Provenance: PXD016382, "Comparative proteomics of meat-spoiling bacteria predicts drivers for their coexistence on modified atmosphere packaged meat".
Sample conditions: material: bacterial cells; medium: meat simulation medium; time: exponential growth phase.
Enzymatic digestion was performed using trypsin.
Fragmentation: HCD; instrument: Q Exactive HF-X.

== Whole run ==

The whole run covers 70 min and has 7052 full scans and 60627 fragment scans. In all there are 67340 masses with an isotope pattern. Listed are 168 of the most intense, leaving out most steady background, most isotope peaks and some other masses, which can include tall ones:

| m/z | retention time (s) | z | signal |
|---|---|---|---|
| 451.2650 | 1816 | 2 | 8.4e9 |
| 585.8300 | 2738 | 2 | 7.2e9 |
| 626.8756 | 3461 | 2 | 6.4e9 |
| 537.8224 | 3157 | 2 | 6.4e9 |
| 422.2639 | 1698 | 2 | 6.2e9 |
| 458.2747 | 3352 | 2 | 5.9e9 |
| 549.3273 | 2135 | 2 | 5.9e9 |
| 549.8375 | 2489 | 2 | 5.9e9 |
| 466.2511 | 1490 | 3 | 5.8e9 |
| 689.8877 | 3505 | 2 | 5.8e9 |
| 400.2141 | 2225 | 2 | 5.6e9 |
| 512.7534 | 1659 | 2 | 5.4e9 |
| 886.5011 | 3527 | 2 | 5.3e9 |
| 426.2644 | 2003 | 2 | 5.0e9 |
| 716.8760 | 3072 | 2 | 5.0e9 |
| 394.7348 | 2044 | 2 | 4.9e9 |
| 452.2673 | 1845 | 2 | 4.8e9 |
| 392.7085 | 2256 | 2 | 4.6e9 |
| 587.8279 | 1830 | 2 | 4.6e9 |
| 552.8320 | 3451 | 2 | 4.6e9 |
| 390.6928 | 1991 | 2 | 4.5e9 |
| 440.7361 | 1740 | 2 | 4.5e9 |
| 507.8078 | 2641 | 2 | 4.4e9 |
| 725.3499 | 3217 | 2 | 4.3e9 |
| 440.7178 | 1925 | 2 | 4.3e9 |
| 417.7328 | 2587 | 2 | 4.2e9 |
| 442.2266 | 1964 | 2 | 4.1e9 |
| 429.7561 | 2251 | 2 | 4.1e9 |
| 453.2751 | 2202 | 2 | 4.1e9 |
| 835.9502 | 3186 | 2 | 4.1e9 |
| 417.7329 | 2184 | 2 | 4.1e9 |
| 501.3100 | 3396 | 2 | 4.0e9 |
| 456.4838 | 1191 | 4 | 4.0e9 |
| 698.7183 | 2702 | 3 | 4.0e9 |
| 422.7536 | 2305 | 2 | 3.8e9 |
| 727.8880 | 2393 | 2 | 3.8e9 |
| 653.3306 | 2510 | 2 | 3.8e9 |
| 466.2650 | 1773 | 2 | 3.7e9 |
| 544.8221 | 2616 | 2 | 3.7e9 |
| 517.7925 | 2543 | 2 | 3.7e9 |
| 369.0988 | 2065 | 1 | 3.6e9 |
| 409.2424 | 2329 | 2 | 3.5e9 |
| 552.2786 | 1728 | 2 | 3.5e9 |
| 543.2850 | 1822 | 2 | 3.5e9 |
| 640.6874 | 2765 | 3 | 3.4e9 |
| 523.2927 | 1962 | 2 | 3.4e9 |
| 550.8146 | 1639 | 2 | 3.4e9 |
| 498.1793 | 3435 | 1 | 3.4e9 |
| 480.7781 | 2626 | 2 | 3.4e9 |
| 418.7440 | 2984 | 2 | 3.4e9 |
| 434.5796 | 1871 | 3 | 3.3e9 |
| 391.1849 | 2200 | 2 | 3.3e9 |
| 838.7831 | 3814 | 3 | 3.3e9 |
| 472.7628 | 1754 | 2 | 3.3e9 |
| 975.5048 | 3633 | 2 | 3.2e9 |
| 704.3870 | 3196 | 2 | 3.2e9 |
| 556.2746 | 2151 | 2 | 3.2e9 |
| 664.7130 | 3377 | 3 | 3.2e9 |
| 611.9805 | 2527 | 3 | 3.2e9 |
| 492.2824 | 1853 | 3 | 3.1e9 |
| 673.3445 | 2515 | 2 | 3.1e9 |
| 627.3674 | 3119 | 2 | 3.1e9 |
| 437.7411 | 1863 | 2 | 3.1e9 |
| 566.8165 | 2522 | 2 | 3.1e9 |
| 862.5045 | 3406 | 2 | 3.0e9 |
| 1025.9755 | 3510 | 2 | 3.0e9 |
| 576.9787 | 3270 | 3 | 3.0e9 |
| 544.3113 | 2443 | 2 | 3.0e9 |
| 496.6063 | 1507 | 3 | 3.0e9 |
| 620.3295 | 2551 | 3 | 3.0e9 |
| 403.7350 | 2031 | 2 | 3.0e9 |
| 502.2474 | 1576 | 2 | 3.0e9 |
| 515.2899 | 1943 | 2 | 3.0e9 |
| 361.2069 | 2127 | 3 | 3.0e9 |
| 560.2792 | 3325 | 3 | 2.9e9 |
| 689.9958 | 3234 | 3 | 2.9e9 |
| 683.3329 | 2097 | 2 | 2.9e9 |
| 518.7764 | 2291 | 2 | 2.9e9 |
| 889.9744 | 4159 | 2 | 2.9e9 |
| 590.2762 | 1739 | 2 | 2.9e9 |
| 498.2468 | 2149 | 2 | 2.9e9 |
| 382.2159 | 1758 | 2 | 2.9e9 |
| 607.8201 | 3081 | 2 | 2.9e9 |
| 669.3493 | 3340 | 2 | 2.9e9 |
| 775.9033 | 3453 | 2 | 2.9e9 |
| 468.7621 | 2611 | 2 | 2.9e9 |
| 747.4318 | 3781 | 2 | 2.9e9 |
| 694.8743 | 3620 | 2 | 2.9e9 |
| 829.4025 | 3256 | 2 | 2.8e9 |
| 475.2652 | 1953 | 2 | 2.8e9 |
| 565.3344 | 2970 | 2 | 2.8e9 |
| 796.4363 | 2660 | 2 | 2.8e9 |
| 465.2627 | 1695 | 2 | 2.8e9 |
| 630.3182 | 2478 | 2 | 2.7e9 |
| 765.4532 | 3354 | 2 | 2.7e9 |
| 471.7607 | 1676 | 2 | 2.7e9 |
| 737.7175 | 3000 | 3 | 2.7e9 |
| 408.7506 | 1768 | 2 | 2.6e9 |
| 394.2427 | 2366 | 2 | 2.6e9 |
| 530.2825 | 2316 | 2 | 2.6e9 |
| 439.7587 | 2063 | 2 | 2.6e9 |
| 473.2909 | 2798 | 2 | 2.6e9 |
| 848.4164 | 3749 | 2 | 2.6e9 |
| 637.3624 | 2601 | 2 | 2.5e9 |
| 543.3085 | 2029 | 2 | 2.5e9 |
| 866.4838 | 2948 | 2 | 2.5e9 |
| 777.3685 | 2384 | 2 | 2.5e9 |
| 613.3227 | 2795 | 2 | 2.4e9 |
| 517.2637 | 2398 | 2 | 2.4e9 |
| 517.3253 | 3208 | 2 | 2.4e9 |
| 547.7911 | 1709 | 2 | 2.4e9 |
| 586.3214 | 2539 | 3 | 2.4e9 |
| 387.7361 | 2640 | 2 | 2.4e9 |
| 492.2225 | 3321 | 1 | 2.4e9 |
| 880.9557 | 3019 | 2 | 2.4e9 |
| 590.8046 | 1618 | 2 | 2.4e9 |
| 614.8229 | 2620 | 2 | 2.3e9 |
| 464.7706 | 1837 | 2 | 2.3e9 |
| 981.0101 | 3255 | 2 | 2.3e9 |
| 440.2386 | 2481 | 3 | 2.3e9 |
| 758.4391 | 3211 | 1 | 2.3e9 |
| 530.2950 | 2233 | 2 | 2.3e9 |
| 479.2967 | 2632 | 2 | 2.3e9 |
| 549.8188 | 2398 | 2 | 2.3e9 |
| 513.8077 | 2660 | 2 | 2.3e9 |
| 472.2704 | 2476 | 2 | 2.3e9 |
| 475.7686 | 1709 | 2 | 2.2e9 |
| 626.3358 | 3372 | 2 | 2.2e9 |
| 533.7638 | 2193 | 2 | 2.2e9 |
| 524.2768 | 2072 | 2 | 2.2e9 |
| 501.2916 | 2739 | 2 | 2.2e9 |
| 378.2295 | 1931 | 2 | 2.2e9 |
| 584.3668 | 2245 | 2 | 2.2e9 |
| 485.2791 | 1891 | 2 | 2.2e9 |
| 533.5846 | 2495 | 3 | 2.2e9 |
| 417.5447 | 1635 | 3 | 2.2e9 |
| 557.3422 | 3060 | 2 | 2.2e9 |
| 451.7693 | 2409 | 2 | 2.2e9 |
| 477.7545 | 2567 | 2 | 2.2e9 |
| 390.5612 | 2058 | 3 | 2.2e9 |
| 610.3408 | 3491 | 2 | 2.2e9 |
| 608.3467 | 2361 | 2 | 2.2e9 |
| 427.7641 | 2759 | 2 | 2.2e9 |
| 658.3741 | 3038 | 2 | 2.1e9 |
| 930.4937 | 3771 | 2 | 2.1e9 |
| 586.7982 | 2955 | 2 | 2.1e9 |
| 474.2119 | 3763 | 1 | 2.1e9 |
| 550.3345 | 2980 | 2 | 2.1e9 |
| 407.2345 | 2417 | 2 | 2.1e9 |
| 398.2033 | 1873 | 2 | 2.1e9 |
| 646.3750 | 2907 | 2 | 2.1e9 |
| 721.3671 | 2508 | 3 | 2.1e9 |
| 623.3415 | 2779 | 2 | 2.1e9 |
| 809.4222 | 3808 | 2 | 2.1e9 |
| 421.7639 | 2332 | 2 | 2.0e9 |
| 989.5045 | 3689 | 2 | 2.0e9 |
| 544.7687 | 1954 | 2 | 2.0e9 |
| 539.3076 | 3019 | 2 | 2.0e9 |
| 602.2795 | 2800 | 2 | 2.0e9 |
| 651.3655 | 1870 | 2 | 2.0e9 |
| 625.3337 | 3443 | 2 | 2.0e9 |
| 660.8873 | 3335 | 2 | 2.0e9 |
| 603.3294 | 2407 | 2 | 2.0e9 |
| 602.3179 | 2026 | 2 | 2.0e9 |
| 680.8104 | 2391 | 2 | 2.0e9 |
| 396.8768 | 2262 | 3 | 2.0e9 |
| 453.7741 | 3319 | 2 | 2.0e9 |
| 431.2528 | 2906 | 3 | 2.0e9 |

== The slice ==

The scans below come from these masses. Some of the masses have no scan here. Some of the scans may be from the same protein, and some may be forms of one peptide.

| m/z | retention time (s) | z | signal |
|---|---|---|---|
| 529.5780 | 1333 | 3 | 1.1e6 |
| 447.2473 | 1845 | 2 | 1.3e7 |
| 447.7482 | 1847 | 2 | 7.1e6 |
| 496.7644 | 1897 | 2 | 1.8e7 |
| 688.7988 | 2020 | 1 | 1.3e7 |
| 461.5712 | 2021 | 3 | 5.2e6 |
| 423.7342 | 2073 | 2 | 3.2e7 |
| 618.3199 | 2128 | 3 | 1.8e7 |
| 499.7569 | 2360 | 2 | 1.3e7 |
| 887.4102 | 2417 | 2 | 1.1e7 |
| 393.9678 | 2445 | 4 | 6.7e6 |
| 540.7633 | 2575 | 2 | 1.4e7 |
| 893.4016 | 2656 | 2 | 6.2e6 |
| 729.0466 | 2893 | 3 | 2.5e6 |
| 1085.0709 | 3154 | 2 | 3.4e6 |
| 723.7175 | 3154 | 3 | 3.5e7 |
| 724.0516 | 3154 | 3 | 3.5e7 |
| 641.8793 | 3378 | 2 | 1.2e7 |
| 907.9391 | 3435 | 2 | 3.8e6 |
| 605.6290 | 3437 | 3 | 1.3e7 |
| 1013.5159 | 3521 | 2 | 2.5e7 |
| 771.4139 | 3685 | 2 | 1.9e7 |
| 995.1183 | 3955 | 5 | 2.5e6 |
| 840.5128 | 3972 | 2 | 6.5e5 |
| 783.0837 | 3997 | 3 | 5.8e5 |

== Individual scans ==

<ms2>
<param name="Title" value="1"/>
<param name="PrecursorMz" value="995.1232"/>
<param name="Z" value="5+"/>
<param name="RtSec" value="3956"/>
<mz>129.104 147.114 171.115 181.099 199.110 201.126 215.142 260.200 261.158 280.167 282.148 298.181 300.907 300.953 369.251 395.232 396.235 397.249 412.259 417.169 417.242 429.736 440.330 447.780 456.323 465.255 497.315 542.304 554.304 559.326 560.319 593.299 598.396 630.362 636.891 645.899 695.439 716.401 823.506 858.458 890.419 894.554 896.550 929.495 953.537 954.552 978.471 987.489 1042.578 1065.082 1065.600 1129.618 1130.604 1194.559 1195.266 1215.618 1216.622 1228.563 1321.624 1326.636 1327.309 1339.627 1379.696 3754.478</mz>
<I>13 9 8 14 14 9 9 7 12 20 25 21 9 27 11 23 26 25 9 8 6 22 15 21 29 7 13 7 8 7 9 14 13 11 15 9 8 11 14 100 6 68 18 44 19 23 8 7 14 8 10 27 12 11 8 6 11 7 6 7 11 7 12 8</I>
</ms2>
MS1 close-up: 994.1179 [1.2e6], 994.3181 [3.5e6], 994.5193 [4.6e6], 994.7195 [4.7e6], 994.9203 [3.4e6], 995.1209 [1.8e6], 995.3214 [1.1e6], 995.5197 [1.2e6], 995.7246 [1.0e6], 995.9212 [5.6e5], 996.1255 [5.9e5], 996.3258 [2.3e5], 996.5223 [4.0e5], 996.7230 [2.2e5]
Labelled peaks: none
Top hit: unknown

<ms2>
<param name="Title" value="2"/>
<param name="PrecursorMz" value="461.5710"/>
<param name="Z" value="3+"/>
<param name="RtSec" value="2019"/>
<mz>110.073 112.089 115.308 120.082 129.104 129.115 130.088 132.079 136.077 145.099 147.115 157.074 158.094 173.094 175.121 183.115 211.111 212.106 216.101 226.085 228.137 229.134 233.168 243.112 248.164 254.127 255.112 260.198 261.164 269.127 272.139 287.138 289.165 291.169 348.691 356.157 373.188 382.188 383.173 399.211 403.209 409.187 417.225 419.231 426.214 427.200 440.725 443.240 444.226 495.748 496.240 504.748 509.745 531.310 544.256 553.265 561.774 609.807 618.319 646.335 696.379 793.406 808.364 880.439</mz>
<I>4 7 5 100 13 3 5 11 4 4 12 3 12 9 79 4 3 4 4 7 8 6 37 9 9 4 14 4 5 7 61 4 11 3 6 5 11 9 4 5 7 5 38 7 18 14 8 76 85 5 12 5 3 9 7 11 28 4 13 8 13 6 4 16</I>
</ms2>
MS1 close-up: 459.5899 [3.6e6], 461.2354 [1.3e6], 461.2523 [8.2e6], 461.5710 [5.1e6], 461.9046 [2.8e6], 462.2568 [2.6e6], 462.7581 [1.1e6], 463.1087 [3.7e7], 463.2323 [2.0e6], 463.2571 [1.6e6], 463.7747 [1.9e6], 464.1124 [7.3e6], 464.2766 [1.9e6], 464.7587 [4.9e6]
Labelled peaks: y1 (175.121); y2 (289.165); y3 (403.209); y4 (531.310); y5 (646.335); y6 (793.406); y7 (880.439); y7²⁺ (440.725); y8²⁺ (504.748); y9²⁺ (561.774); y10²⁺ (618.319); b2 (261.164); y1-NH3 (158.094); y2-NH3 (272.139); y8-H2O²⁺ (495.748); y8-NH3²⁺ (496.240); y9-NH3²⁺ (553.265); y10-NH3²⁺ (609.807); a2 (233.168); QS internal (216.101); LN internal (228.137); NQ internal (243.112); immonium R-NH3 (112.089); immonium F (120.082); immonium R (129.115)
Top hit: FLNQSFDKNNR (99%)
Source protein: ABC transporter substrate-binding protein (KII88_06610, A0AB35G040)

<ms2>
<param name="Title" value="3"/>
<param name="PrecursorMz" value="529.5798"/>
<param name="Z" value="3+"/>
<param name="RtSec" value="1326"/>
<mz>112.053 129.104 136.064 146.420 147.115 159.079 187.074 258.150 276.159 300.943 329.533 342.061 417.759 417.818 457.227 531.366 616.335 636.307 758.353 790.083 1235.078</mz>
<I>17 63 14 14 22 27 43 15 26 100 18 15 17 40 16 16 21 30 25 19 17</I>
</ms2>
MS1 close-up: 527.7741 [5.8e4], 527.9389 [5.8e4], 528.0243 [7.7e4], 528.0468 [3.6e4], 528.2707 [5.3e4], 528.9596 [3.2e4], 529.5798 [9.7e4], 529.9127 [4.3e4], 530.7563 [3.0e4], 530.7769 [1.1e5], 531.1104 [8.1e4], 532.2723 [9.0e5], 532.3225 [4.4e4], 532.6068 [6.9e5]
Labelled peaks: none
Top hit: no peptide assigned

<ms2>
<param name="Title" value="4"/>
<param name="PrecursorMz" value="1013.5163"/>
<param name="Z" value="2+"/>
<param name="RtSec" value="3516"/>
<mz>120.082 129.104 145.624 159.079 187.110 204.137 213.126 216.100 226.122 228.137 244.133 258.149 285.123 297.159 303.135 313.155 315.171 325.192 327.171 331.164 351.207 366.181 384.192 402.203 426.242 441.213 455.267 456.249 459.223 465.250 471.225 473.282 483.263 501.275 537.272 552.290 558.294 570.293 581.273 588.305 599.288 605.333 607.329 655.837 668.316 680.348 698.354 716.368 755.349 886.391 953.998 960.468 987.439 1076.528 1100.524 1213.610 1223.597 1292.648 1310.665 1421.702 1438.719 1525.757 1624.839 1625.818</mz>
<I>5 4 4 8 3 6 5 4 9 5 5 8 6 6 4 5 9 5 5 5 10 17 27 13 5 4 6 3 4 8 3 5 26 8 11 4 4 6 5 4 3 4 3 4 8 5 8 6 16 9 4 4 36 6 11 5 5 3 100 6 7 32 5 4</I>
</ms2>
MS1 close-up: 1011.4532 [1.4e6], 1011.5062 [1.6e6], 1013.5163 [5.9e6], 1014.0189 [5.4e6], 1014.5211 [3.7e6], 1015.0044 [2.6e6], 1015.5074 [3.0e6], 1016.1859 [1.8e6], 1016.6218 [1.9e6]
Labelled peaks: y2 (204.137); y3 (351.207); y5 (537.272); y6 (668.316); y7 (755.349); y8 (886.391); y9 (987.439); y10 (1100.524); y11 (1213.610); y12 (1310.665); y12²⁺ (655.837); y13 (1438.719); y14 (1525.757); y15 (1624.839); b2 (159.079); b3 (258.149); b4 (315.171); b5 (402.203); b6 (501.275); b7 (588.305); b8 (716.368); y1-H2O (129.104); y2-NH3 (187.110); y12-H2O (1292.648); y13-NH3 (1421.702); b4-H2O (297.159); b5-H2O (384.192); b6-H2O (483.263); b7-H2O (570.293); b8-H2O (698.354); SQ internal (216.100); QP internal (226.122); AVG internal (228.137); VGS internal (244.133); SQP internal (313.155); GSVS internal (331.164); SQPL internal (426.242); immonium F (120.082)
Top hit: SAVGSVSQPLITMSMGEFGK (99%)
Source protein: 3-dehydroquinate dehydratase (KII88_07785, A0AB35G0G2)

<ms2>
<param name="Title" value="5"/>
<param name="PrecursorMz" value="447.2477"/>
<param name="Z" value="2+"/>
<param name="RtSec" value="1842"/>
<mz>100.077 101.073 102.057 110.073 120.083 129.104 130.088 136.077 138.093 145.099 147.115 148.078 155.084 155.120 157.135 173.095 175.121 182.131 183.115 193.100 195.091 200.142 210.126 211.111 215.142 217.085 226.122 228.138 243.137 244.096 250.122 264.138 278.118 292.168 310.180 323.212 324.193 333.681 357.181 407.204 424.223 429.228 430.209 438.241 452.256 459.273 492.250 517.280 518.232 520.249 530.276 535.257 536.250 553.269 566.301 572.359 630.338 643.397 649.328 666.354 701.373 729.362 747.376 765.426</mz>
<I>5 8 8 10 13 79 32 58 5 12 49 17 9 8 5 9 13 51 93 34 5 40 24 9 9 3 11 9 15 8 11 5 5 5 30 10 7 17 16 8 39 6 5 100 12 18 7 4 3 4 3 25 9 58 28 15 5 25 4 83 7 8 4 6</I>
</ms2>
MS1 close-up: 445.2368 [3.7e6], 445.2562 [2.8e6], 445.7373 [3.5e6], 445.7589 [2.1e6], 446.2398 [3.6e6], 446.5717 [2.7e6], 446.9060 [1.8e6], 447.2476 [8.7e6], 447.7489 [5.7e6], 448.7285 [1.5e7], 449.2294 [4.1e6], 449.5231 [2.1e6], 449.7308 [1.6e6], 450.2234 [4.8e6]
Labelled peaks: y1 (147.115); y2 (310.180); y3 (424.223); y4 (553.269); y5 (666.354); y5²⁺ (333.681); y6 (765.426); b2 (228.138); b6 (747.376); y1-H2O (129.104); y1-NH3 (130.088); y2-H2O (292.168); y4-H2O (535.257); y5-NH3 (649.328); b2-H2O (210.126); b2-NH3 (211.111); b3-H2O (323.212); b3-NH3 (324.193); b4-H2O (452.256); b5-H2O (566.301); b6-H2O (729.362); a1 (101.073); a2 (200.142); prec-H2O²⁺ (438.241); IE-CO internal (215.142); IE internal (243.137); EN internal (244.096); NY-CO internal (250.122); NY internal (278.118); IEN internal (357.181); IENY internal (520.249); immonium E (102.057); immonium Y (136.077)
Top hit: QVIENYK (70%) / anything else (30%)

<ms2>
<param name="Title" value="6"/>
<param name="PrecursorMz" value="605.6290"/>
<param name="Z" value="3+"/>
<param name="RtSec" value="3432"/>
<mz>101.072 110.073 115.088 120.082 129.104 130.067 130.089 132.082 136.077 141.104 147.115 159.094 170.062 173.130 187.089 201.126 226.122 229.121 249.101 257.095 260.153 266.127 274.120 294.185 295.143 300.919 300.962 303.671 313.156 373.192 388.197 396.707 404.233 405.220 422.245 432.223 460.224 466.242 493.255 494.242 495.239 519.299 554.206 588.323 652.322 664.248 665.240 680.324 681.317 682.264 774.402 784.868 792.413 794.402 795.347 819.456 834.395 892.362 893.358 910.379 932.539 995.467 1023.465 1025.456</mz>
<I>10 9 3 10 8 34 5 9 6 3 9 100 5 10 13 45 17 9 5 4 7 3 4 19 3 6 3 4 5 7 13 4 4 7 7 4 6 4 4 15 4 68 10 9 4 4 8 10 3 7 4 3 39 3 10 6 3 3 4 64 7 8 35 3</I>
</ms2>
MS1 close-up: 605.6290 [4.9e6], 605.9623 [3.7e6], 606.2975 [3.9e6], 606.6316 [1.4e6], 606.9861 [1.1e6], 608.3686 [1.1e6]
Labelled peaks: y1 (147.115); y2 (294.185); y3 (422.245); y4 (519.299); y4²⁺ (260.153); y5²⁺ (303.671); y6 (792.413); y6²⁺ (396.707); b2 (229.121); b4 (494.242); b5 (680.324); b6 (795.347); b7 (910.379); b8 (1023.465); y1-H2O (129.104); y1-NH3 (130.089); y3-H2O (404.233); y3-NH3 (405.220); y5-H2O (588.323); y6-H2O (774.402); y6-NH3²⁺ (388.197); y10-H2O²⁺ (652.322); b7-H2O (892.362); b7-NH3 (893.358); a2 (201.126); a8 (995.467); PQ internal (226.122); QH internal (266.127); WS internal (274.120); SPQ-H2O internal (295.143); SPQ internal (313.156); PQF internal (373.192); SPQF internal (460.224); HWDD internal (554.206); immonium Q (101.072); immonium H (110.073); immonium F (120.082); immonium W (159.094)
Top hit: DIQHWDDLWSPQFK (99%)
Source protein: ABC transporter substrate-binding protein (KII88_06610, A0AB35G040)

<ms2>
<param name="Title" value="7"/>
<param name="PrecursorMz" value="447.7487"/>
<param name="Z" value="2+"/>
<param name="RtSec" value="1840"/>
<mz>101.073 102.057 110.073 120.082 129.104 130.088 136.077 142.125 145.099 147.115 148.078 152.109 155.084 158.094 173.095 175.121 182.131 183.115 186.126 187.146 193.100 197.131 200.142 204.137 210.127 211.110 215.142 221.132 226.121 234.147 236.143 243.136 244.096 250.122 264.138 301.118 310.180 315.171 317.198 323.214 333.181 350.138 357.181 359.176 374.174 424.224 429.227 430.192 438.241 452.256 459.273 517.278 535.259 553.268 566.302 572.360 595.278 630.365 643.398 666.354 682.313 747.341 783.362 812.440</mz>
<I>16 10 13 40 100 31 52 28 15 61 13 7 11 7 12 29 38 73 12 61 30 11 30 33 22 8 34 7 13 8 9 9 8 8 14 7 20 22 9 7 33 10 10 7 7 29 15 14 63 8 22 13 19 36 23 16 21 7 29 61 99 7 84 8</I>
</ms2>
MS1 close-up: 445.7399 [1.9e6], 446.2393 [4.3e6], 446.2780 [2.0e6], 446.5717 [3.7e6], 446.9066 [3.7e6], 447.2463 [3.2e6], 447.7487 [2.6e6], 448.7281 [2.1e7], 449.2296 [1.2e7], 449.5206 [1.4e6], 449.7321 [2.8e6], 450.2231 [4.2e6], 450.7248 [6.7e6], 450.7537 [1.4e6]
Labelled peaks: y1 (147.115); y2 (310.180); y3 (424.224); y4 (553.268); y5 (666.354); y1-H2O (129.104); y1-NH3 (130.088); y4-H2O (535.259); b2-H2O (210.127); b2-NH3 (211.110); b3-H2O (323.214); b4-H2O (452.256); b5-H2O (566.302); a2 (200.142); prec-H2O²⁺ (438.241); IEN internal (357.181); immonium Q (101.073); immonium E (102.057); immonium Y (136.077)
Top hit: VQIENYK selected as M+1 (80%) / QVIENYK selected as M+1 (20%)
Two adjacent residues could be the other way round.
Source protein: Uncharacterized protein (MX635_11025, A0AAW8RGZ9, Carnobacterium divergens), if the peptide is right

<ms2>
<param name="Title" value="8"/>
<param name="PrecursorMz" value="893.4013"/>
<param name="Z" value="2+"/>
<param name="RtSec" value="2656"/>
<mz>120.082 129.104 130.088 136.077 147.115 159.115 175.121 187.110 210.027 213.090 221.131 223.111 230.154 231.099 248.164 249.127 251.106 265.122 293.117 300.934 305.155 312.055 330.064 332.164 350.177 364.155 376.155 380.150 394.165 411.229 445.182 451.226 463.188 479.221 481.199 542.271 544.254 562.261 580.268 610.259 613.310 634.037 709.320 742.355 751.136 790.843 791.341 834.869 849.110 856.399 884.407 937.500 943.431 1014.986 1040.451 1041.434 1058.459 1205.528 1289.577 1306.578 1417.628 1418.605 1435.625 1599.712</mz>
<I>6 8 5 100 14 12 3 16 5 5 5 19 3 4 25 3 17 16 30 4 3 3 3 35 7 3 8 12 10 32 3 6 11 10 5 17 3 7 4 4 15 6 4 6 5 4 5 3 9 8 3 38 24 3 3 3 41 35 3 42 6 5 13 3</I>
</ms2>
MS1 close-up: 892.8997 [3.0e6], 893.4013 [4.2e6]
Labelled peaks: y1 (147.115); y2 (248.164); y3 (411.229); y4 (542.271); y5 (613.310); y6 (742.355); y7 (856.399); y8 (943.431); y9 (1058.459); y10 (1205.528); y11 (1306.578); y12 (1435.625); b2 (187.110); b3 (350.177); b4 (479.221); b5 (580.268); y1-H2O (129.104); y1-NH3 (130.088); y2-H2O (230.154); y9-H2O (1040.451); y9-NH3 (1041.434); y12-NH3 (1418.605); y13-H2O²⁺ (790.843); y13-NH3²⁺ (791.341); b3-H2O (332.164); b5-H2O (562.261); a2 (159.115); a4 (451.226); ET-H2O internal (213.090); TF-CO internal (221.131); SY-CO internal (223.111); ET internal (231.099); TF internal (249.127); SY internal (251.106); YT internal (265.122); YE internal (293.117); TFD internal (364.155); YET-H2O internal (376.155); SYE internal (380.150); YET internal (394.165); SYET internal (481.199); immonium F (120.082); immonium Y (136.077)
Top hit: VSYETFDSNEAMYTK selected as M+1 (99%)
Source protein: ABC transporter substrate-binding protein (KII88_06610, A0AB35G040)

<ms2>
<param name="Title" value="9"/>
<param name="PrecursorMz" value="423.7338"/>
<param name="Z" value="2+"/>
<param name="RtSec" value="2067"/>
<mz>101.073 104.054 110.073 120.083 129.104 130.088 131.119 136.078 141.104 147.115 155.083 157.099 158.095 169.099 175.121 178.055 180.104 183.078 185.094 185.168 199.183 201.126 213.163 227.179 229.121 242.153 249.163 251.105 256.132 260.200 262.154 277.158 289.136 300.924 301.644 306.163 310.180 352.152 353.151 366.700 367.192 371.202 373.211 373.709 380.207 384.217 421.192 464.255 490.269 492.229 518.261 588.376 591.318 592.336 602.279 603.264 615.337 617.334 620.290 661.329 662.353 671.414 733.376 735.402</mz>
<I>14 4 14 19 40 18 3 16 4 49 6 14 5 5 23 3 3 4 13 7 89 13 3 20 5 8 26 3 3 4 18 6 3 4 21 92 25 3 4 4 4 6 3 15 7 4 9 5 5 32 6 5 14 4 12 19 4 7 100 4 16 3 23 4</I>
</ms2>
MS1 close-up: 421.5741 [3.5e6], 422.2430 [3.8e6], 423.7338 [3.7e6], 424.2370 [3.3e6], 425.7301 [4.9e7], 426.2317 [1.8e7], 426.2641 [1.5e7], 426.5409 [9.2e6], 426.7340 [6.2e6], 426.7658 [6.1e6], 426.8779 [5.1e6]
Labelled peaks: y1 (175.121); y2 (306.163); y3 (421.192); y4 (492.229); y5 (620.290); y6 (733.376); y6²⁺ (367.192); b2 (227.179); y1-NH3 (158.095); y2-NH3 (289.136); y5-H2O (602.279); y5-NH3 (603.264); y5-H2O²⁺ (301.644); a2 (199.183); LQ internal (242.153); immonium Q (101.073); immonium M (104.054)
Top hit: LLQADMR (99%)
Source protein: Methyltransferase domain-containing protein (KII88_01660, A0AB35FXE9)

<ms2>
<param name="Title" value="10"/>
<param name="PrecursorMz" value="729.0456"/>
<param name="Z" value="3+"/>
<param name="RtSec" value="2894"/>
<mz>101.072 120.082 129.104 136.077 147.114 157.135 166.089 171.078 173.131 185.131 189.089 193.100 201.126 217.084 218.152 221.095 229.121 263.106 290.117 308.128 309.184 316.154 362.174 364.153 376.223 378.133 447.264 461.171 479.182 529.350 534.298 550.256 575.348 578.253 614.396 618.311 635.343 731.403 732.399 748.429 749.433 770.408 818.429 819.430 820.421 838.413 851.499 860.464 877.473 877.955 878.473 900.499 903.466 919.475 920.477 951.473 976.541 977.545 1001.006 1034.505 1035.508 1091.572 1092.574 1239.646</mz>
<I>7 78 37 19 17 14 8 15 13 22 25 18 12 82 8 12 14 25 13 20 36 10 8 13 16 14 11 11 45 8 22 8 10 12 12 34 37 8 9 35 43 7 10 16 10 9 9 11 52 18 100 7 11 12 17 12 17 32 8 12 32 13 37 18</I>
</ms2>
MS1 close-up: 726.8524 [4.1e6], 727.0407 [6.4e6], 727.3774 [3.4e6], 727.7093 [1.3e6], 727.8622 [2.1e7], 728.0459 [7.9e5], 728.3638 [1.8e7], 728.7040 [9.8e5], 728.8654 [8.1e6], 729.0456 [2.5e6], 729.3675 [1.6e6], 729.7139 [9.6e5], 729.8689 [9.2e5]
Labelled peaks: y1 (147.114); y5 (575.348); y7 (851.499); y13²⁺ (770.408); y15²⁺ (877.955); y16²⁺ (951.473); y17²⁺ (1001.006); b2 (185.131); y1-H2O (129.104); y16-CH4SO²⁺ (919.475); a2 (157.135); immonium Q (101.072); immonium Y (136.077)
Top hit: LAVM(ox)SQSEKDTQYLLDVTK (90%)
Source protein: 3-dehydroquinate dehydratase (KII88_07785, A0AB35G0G2)
Likely also present: TDFDVELTSAGTAK (2+), giving b2 (217.084); y2 (218.152); b3 (364.153); y4 (376.223); y5 (447.264); b4 (479.182); y6 (534.298); b5 (578.253); y7 (635.343); y8 (748.429); y9 (877.473); y10 (976.541); y11 (1091.572)

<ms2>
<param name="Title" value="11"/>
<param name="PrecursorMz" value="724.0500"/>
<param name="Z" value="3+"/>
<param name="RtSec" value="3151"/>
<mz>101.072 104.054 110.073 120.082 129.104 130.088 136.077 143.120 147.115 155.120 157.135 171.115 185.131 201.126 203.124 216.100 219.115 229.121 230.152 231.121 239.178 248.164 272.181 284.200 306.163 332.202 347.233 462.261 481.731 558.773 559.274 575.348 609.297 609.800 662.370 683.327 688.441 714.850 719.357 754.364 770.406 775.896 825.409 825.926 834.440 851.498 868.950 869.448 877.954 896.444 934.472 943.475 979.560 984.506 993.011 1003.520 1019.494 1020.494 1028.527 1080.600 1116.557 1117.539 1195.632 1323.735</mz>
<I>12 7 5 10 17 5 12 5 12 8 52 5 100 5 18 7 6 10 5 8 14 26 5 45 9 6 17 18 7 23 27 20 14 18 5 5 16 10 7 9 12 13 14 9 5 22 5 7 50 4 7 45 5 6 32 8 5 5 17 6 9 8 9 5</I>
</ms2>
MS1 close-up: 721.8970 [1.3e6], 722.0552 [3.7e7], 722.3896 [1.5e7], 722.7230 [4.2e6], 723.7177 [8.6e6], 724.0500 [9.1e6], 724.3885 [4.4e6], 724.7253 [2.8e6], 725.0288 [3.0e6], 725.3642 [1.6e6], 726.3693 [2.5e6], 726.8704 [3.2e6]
Labelled peaks: y1 (147.115); y2 (248.164); y3 (347.233); y4 (462.261); y5 (575.348); y7 (851.498); y8 (979.560); y9 (1080.600); y10 (1195.632); y11 (1323.735); y11²⁺ (662.370); y13²⁺ (770.406); y14²⁺ (834.440); y15²⁺ (877.954); y16²⁺ (943.475); y17²⁺ (993.011); y18²⁺ (1028.527); b2 (185.131); b3 (284.200); y1-H2O (129.104); y1-NH3 (130.088); y2-H2O (230.152); y14-NH3²⁺ (825.926); y15-H2O²⁺ (868.950); y15-NH3²⁺ (869.448); y16-H2O²⁺ (934.472); y17-NH3²⁺ (984.506); a2 (157.135); AV-CO internal (143.120); AV internal (171.115); VT internal (201.126); VM-CO internal (203.124); SQ internal (216.100); LD internal (229.121); VM internal (231.121); immonium Q (101.072); immonium M (104.054); immonium Y (136.077)
Top hit: LAVMSQSEKDTQYLLDVTK selected as M+1 (99%)
Source protein: 3-dehydroquinate dehydratase (KII88_07785, A0AB35G0G2)

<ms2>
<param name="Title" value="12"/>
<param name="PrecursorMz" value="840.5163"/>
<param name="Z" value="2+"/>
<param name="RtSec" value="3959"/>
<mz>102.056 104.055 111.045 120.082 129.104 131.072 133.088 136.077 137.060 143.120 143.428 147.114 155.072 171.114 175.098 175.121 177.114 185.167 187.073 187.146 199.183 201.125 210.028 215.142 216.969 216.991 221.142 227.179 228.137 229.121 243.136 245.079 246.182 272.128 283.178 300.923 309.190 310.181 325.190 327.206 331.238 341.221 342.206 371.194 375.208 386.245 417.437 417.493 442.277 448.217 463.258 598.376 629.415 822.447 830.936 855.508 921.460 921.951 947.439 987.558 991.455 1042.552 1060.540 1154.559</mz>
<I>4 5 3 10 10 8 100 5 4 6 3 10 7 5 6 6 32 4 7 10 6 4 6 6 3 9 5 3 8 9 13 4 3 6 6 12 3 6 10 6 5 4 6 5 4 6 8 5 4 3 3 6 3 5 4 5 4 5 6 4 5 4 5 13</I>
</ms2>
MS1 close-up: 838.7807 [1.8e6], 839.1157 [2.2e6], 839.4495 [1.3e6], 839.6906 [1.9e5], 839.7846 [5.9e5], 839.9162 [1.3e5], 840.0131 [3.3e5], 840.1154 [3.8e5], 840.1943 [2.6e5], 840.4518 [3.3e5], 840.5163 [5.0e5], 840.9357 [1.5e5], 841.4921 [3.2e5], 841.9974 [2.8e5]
Labelled peaks: none
Top hit: not identified

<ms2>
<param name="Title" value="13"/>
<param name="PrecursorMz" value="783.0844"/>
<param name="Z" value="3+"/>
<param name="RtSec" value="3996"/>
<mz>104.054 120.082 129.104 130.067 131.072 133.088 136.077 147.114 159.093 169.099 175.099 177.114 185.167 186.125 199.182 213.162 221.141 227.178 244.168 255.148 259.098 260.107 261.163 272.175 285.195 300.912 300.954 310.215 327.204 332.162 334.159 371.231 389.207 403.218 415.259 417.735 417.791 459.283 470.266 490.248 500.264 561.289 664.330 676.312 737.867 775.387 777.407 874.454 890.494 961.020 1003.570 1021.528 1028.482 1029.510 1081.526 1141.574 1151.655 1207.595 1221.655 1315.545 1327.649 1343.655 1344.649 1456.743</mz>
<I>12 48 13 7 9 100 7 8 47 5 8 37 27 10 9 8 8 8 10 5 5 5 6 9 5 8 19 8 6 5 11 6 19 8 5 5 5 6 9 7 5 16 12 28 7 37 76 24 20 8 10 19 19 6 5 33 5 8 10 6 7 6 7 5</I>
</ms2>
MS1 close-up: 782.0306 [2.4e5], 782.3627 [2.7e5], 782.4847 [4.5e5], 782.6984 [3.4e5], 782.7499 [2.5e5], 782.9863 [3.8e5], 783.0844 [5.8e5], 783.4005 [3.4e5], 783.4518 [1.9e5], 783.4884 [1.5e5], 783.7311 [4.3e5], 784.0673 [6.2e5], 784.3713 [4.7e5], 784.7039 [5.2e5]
Labelled peaks: y1 (147.114); y7 (777.407); y7²⁺ (389.207); y8 (890.494); y9 (1003.570); b2 (186.125); b3 (285.195); b13 (1343.655); b14 (1456.743); y1-H2O (129.104); b2-NH3 (169.099); PAY internal (332.162); immonium M (104.054); immonium F (120.082); immonium Y (136.077); b13 iso1 (1344.649)
Top hit: GKVPAYMGSSFAFIIPMASLMK selected as M+1 (90%)
Source protein: NCS2 family nucleobase:cation symporter (KII88_00530, A0AB35FW74)

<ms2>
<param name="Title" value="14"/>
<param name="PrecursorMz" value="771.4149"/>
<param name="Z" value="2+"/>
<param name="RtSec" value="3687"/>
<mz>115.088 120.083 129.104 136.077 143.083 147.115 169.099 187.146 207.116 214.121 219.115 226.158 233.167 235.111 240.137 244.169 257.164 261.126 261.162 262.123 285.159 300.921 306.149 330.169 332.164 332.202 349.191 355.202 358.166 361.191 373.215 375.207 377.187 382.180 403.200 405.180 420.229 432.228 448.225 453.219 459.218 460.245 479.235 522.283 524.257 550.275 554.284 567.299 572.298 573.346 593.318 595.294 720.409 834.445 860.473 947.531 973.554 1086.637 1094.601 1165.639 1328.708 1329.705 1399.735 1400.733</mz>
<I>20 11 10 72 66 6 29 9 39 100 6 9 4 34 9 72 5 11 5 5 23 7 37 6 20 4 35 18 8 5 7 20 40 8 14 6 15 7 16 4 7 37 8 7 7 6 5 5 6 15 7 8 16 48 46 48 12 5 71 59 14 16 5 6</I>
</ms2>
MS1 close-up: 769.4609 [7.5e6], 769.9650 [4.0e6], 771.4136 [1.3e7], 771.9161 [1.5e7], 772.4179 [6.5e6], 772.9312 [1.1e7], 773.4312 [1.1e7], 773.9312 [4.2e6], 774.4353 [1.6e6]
Labelled peaks: y1 (147.115); y2 (244.169); y3 (373.215); y4 (460.245); y7 (834.445); y8 (947.531); y9 (1094.601); y10 (1165.639); y11 (1328.708); y12 (1399.735); b2 (143.083); b3 (214.121); b4 (377.187); b5 (448.225); b6 (595.294); y1-H2O (129.104); y2-H2O (226.158); y3-H2O (355.202); a2 (115.088); a4 (349.191); a5 (420.229); a6 (567.299); AY-CO internal (207.116); AF internal (219.115); FL-CO internal (233.167); AY internal (235.111); FL internal (261.162); NF internal (262.123); AAY internal (306.149); ISE internal (330.169); AFL internal (332.202); FLN internal (375.207); YAF internal (382.180); AYAF internal (453.219); immonium F (120.083); immonium Y (136.077); y11 iso1 (1329.705); y12 iso1 (1400.733)
Top hit: AAAYAFLNFISEPK (99%)
Source protein: ABC transporter substrate-binding protein (KII88_06610, A0AB35G040)

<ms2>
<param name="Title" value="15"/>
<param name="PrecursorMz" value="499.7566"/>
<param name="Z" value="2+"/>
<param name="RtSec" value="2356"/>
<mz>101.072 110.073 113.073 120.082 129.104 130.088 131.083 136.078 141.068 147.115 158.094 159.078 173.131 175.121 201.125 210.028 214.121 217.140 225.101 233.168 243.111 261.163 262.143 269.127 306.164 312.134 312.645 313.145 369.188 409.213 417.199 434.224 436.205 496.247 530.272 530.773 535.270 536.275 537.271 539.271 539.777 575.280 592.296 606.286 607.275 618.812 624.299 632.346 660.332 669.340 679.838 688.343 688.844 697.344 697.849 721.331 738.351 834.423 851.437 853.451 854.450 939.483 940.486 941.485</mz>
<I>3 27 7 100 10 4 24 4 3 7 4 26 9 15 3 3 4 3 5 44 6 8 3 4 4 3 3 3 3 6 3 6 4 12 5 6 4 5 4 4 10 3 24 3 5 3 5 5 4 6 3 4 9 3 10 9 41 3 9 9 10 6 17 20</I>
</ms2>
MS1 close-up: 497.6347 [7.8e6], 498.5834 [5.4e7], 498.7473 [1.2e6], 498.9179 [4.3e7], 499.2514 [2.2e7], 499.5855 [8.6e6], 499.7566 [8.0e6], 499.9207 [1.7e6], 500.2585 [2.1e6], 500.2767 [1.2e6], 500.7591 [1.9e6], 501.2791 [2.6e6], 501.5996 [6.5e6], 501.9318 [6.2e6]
Against scan 2, this peptide measures about 384.19 Da lighter. Shared peaks include scan 2's b2. Shifted by that mass: that scan's y4 to 147.115 (y1 here), y5 to 262.143 (y2 here), y6 to 409.213 (y3 here), y7 to 496.247 (y4 here).
Labelled peaks: y1 (147.115); y2 (262.143); y3 (409.213); y4 (496.247); y6 (738.351); y7 (851.437); b2 (261.163); y1-H2O (129.104); y1-NH3 (130.088); y5-NH3 (607.275); y6-NH3 (721.331); a2 (233.168); immonium Q (101.072); immonium F (120.082)
Top hit: FLNQSFDK (99%)
Source protein: ABC transporter substrate-binding protein (KII88_06610, A0AB35G040)
Likely also present: TGTGTHSLFGTQMR (3+), giving b2 (159.078); y1 (175.121); y2 (306.164); y3 (434.224); y4 (535.270); y5 (592.296); y8 (939.483)

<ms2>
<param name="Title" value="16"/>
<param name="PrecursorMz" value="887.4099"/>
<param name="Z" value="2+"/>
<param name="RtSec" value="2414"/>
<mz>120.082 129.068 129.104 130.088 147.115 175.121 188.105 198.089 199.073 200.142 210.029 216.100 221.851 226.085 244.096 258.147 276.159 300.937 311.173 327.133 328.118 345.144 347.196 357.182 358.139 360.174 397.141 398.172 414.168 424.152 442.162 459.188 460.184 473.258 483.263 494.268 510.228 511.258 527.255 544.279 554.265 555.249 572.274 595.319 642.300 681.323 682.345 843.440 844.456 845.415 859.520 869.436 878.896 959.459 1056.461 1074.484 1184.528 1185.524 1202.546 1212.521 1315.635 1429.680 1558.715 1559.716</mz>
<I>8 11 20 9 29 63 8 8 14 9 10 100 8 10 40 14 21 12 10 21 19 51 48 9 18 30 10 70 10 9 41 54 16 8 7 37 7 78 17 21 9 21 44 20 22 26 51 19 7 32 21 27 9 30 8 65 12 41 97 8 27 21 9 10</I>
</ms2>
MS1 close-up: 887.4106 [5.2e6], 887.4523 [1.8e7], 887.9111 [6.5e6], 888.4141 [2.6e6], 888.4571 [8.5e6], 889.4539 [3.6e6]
Labelled peaks: y1 (147.115); y2 (276.159); y3 (347.196); y4 (494.268); y5 (595.319); y6 (682.345); y7 (845.415); y8 (959.459); y9 (1074.484); y10 (1202.546); y11 (1315.635); y12 (1429.680); y13 (1558.715); b2 (216.100); b3 (345.144); b4 (459.188); b5 (572.274); y1-H2O (129.104); y1-NH3 (130.088); y2-H2O (258.147); y10-H2O (1184.528); y10-NH3 (1185.524); b2-H2O (198.089); b2-NH3 (199.073); b3-H2O (327.133); b3-NH3 (328.118); b4-NH3 (442.162); b5-H2O (554.265); b5-NH3 (555.249); a2 (188.105); a5 (544.279); prec-NH3²⁺ (878.896); NE-H2O internal (226.085); NE internal (244.096); ENI internal (357.182); NEN internal (358.139); immonium F (120.082); y13 iso1 (1559.716)
Top hit: TNENIQDNYSTFAEK (99%)
Source protein: Methyltransferase domain-containing protein (KII88_01660, A0AB35FXE9)

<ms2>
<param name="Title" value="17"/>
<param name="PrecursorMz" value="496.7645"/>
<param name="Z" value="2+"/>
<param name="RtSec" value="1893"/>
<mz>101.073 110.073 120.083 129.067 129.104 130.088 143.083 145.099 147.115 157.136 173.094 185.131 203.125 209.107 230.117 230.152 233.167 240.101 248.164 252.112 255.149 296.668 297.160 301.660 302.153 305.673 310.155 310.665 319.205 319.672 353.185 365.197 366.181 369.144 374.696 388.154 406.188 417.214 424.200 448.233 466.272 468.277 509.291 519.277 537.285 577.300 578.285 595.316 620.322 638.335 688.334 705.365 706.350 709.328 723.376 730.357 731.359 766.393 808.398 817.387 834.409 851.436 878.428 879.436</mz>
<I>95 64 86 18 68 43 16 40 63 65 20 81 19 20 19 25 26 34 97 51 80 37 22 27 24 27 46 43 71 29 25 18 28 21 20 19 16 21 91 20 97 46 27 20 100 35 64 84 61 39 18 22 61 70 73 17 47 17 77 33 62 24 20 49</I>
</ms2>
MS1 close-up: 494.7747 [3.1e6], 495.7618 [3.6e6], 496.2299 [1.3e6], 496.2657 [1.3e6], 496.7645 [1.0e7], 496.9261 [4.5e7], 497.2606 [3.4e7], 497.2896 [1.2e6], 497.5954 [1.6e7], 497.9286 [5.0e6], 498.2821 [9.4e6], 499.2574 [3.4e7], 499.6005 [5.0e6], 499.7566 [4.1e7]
Labelled peaks: y1 (147.115); y5 (578.285); y6 (709.328); y7 (808.398); y8 (879.436); b2 (185.131); y1-H2O (129.104); y1-NH3 (130.088); a2 (157.136); immonium Q (101.073)
Top hit: LAVMSQSEK (90%)
Source protein: 3-dehydroquinate dehydratase (KII88_07785, A0AB35G0G2)
Likely also present: TAHNLTQQEFATK (3+), giving b2 (173.094); y2 (248.164); b3 (310.155); b4 (424.200); y4 (466.272); b5 (537.285); y5 (595.316); b6 (638.335); y6 (723.376); b7 (766.393); y7 (851.436)

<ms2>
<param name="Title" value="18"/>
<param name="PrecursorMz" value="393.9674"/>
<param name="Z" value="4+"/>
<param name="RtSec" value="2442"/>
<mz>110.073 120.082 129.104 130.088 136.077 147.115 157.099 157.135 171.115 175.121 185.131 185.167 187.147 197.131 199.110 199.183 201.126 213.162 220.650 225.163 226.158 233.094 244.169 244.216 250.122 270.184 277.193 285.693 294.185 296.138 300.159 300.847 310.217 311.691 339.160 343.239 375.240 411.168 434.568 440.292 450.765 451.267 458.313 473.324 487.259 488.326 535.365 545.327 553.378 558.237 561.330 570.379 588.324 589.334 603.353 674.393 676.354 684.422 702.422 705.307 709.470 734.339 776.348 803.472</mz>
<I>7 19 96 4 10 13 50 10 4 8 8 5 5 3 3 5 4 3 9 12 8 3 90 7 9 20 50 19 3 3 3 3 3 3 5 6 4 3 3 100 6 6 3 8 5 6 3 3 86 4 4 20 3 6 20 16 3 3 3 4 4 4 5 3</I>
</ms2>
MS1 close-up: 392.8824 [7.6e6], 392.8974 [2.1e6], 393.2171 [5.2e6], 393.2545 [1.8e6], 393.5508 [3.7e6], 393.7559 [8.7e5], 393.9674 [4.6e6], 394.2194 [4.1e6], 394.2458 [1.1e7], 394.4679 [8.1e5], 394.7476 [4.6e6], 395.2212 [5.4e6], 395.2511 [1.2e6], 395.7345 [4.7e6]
Labelled peaks: y1 (175.121); y4 (473.324); y5 (570.379); y5²⁺ (285.693); y6 (684.422); y11³⁺ (434.568); y13³⁺ (487.259); b2-H2O (197.131); a2 (187.147); a3 (244.169); TGH internal (296.138); TGHD internal (411.168); immonium H (110.073); immonium F (120.082)
Top hit: ITGHDFFANPGLKR (90%)
Source protein: NCS2 family nucleobase:cation symporter (KII88_00530, A0AB35FW74)

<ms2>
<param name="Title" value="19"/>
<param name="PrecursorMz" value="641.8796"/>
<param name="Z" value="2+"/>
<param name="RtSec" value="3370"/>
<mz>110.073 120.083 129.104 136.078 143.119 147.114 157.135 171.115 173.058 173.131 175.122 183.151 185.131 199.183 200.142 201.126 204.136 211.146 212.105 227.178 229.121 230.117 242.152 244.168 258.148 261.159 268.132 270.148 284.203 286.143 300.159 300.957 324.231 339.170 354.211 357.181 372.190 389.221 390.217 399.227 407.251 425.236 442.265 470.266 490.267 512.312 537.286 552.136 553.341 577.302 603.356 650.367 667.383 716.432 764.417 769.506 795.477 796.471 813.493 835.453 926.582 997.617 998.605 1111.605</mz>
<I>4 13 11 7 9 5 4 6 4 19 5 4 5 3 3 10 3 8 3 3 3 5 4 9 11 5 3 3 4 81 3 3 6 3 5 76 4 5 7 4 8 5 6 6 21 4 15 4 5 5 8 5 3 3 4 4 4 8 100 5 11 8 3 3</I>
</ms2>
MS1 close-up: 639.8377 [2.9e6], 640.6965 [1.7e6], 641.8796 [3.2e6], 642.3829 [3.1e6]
Labelled peaks: y1 (147.114); y2 (261.159); y3 (389.221); y4 (490.267); y5 (603.356); y6 (716.432); y7 (813.493); y7²⁺ (407.251); y8 (926.582); y9 (997.617); b2 (173.058); b3 (286.143); b4 (357.181); b5 (470.266); y1-H2O (129.104); y3-NH3 (372.190); y7-H2O (795.477); y7-NH3 (796.471); b3-H2O (268.132); b4-H2O (339.170); a3 (258.148); GL-CO internal (143.119); LA-CO internal (157.135); GL internal (171.115); IP-CO internal (183.151); LA internal (185.131); LI-CO internal (199.183); IP internal (211.146); TQ-H2O internal (212.105); LI internal (227.178); TQ internal (230.117); GLA internal (242.152); IPL internal (324.231); PLITQ internal (553.341); PLITQN internal (667.383)
Top hit: DGLAIPLITQNK (99%)
Source protein: ABC transporter substrate-binding protein (KII88_06610, A0AB35G040)

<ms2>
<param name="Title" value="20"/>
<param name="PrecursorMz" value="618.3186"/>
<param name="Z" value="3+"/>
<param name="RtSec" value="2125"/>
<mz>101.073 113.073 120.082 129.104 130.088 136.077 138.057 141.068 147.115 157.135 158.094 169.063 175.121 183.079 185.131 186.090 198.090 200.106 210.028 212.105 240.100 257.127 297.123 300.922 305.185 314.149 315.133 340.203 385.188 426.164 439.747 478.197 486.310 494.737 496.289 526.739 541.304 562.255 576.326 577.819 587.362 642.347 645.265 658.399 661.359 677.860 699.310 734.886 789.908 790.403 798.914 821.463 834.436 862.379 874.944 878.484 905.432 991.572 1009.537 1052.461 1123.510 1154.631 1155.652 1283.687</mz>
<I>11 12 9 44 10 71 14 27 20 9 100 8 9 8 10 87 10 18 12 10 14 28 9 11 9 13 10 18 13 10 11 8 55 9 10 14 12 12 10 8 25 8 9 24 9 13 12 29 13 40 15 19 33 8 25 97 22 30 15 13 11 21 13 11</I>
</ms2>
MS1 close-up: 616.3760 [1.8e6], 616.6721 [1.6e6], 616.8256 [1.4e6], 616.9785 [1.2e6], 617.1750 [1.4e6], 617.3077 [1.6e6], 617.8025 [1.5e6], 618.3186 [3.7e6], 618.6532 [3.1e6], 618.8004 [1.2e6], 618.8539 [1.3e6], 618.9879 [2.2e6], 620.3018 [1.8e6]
Labelled peaks: y1 (147.115); y4 (486.310); y5 (587.362); y6 (658.399); y7 (821.463); y8 (878.484); y8²⁺ (439.747); y9 (991.572); y9²⁺ (496.289); y10 (1154.631); y10²⁺ (577.819); y11 (1283.687); y11²⁺ (642.347); y12²⁺ (677.860); y13²⁺ (734.886); y14²⁺ (798.914); y15²⁺ (834.436); b2 (186.090); b3 (257.127); b4 (385.188); b7 (699.310); b8 (862.379); y1-H2O (129.104); y1-NH3 (130.088); y14-H2O²⁺ (789.908); y14-NH3²⁺ (790.403); b2-NH3 (169.063); b3-NH3 (240.100); a2 (158.094); AQ internal (200.106); PN internal (212.105); NAE-H2O internal (297.123); AQN internal (314.149); NAE internal (315.133); PNK internal (340.203); NAEY internal (478.197); immonium Q (101.073); immonium Y (136.077)
Top hit: NAAQNAEYIGYATPNKK (99%)
Source protein: ABC transporter substrate-binding protein (KII88_06610, A0AB35G040)

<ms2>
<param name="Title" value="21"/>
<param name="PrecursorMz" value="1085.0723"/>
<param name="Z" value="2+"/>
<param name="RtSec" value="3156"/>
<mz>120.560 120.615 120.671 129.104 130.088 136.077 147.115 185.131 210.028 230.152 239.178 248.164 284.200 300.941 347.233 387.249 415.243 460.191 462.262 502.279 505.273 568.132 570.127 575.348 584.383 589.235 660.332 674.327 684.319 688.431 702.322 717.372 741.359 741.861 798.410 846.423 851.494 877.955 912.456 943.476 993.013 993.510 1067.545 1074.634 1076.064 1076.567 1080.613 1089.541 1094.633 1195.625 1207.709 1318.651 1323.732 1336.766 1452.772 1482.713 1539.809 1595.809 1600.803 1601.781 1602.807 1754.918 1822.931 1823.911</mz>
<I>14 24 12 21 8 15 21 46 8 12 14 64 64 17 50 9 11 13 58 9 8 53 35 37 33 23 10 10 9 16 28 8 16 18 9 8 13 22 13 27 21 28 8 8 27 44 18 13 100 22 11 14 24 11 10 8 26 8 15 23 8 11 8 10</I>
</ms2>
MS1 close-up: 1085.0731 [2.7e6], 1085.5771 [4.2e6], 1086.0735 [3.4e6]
Relative to scan 10, this peptide measures about 15.98 Da lighter. The peaks in common include scan 10's b2, y1, y5, y7 and y15²⁺. Shifted by that mass, divided by the ion's charge: scan 10's y16²⁺ to 943.476, y17²⁺ to 993.013.
Labelled peaks: y1 (147.115); y2 (248.164); y3 (347.233); y4 (462.262); y5 (575.348); y6 (688.431); y7 (851.494); y9 (1080.613); y10 (1195.625); y11 (1323.732); y12 (1452.772); y13 (1539.809); y15 (1754.918); y15²⁺ (877.955); y16²⁺ (943.476); y17²⁺ (993.013); b2 (185.131); b3 (284.200); b4 (415.243); b5 (502.279); b7 (717.372); b8 (846.423); b10 (1089.541); b12 (1318.651); b13²⁺ (741.359); b16 (1822.931); y1-H2O (129.104); y1-NH3 (130.088); y2-H2O (230.152); a4 (387.249); prec-H2O²⁺ (1076.064); prec-NH3²⁺ (1076.567); YLLD internal (505.273); immonium Y (136.077); b13²⁺ iso1 (741.861); y17²⁺ iso1 (993.510)
Top hit: LAVMSQSEKDTQYLLDVTK (99%)
Source protein: 3-dehydroquinate dehydratase (KII88_07785, A0AB35G0G2)

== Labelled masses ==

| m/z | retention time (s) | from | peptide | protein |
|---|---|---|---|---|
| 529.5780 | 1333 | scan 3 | unknown | - |
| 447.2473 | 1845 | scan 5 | QVIENYK (uncertain) | - |
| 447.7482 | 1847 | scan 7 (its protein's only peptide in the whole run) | VQIENYK selected as M+1 (uncertain) | Uncharacterized protein (A0AAW8RGZ9), if the peptide is right (rests on one peptide) |
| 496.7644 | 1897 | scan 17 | LAVMSQSEK | 3-dehydroquinate dehydratase (A0AB35G0G2) |
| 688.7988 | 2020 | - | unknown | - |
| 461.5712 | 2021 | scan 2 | FLNQSFDKNNR | ABC transporter substrate-binding protein (A0AB35G040) |
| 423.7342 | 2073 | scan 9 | LLQADMR | Methyltransferase domain-containing protein (A0AB35FXE9) |
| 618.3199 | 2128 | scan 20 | NAAQNAEYIGYATPNKK | ABC transporter substrate-binding protein (A0AB35G040) |
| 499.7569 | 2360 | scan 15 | FLNQSFDK | ABC transporter substrate-binding protein (A0AB35G040) |
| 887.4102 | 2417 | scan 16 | TNENIQDNYSTFAEK | Methyltransferase domain-containing protein (A0AB35FXE9) |
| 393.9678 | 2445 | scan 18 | ITGHDFFANPGLKR | NCS2 family nucleobase:cation symporter (A0AB35FW74) |
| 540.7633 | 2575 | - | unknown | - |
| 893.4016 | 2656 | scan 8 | VSYETFDSNEAMYTK selected as M+1 | ABC transporter substrate-binding protein (A0AB35G040) |
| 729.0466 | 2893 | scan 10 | LAVM(ox)SQSEKDTQYLLDVTK | 3-dehydroquinate dehydratase (A0AB35G0G2) |
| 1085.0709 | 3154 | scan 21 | LAVMSQSEKDTQYLLDVTK | 3-dehydroquinate dehydratase (A0AB35G0G2) |
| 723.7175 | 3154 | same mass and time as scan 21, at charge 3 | LAVMSQSEKDTQYLLDVTK | 3-dehydroquinate dehydratase (A0AB35G0G2) |
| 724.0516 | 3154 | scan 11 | LAVMSQSEKDTQYLLDVTK selected as M+1 | 3-dehydroquinate dehydratase (A0AB35G0G2) |
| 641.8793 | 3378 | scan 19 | DGLAIPLITQNK | ABC transporter substrate-binding protein (A0AB35G040) |
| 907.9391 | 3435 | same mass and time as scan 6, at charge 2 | DIQHWDDLWSPQFK | ABC transporter substrate-binding protein (A0AB35G040) |
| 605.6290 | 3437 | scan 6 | DIQHWDDLWSPQFK | ABC transporter substrate-binding protein (A0AB35G040) |
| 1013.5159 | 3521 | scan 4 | SAVGSVSQPLITMSMGEFGK | 3-dehydroquinate dehydratase (A0AB35G0G2) |
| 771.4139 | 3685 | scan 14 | AAAYAFLNFISEPK | ABC transporter substrate-binding protein (A0AB35G040) |
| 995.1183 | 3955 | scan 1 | unknown | - |
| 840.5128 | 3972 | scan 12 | unknown | - |
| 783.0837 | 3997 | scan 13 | GKVPAYMGSSFAFIIPMASLMK selected as M+1 | NCS2 family nucleobase:cation symporter (A0AB35FW74) |

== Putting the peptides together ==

- Scans 2, 6, 8, 14, 15, 19 and 20: 7 peptides of ABC transporter substrate-binding protein (KII88_06610, A0AB35G040). These scans cover residues 64-78, 123-133, 156-169, 180-191 and 278-308 of its 359 residues.
- Scans 4, 10, 11, 17 and 21: 3 peptides of 3-dehydroquinate dehydratase (KII88_07785, A0AB35G0G2). These scans cover residues 218-256 of its 289 residues.
- Scans 9 and 16: 2 peptides of Methyltransferase domain-containing protein (KII88_01660, A0AB35FXE9). These scans cover residues 2-16 and 89-95 of its 252 residues.
- Scans 13 and 18: 2 peptides of NCS2 family nucleobase:cation symporter (KII88_00530, A0AB35FW74). These scans cover residues 67-88 and 260-273 of its 423 residues.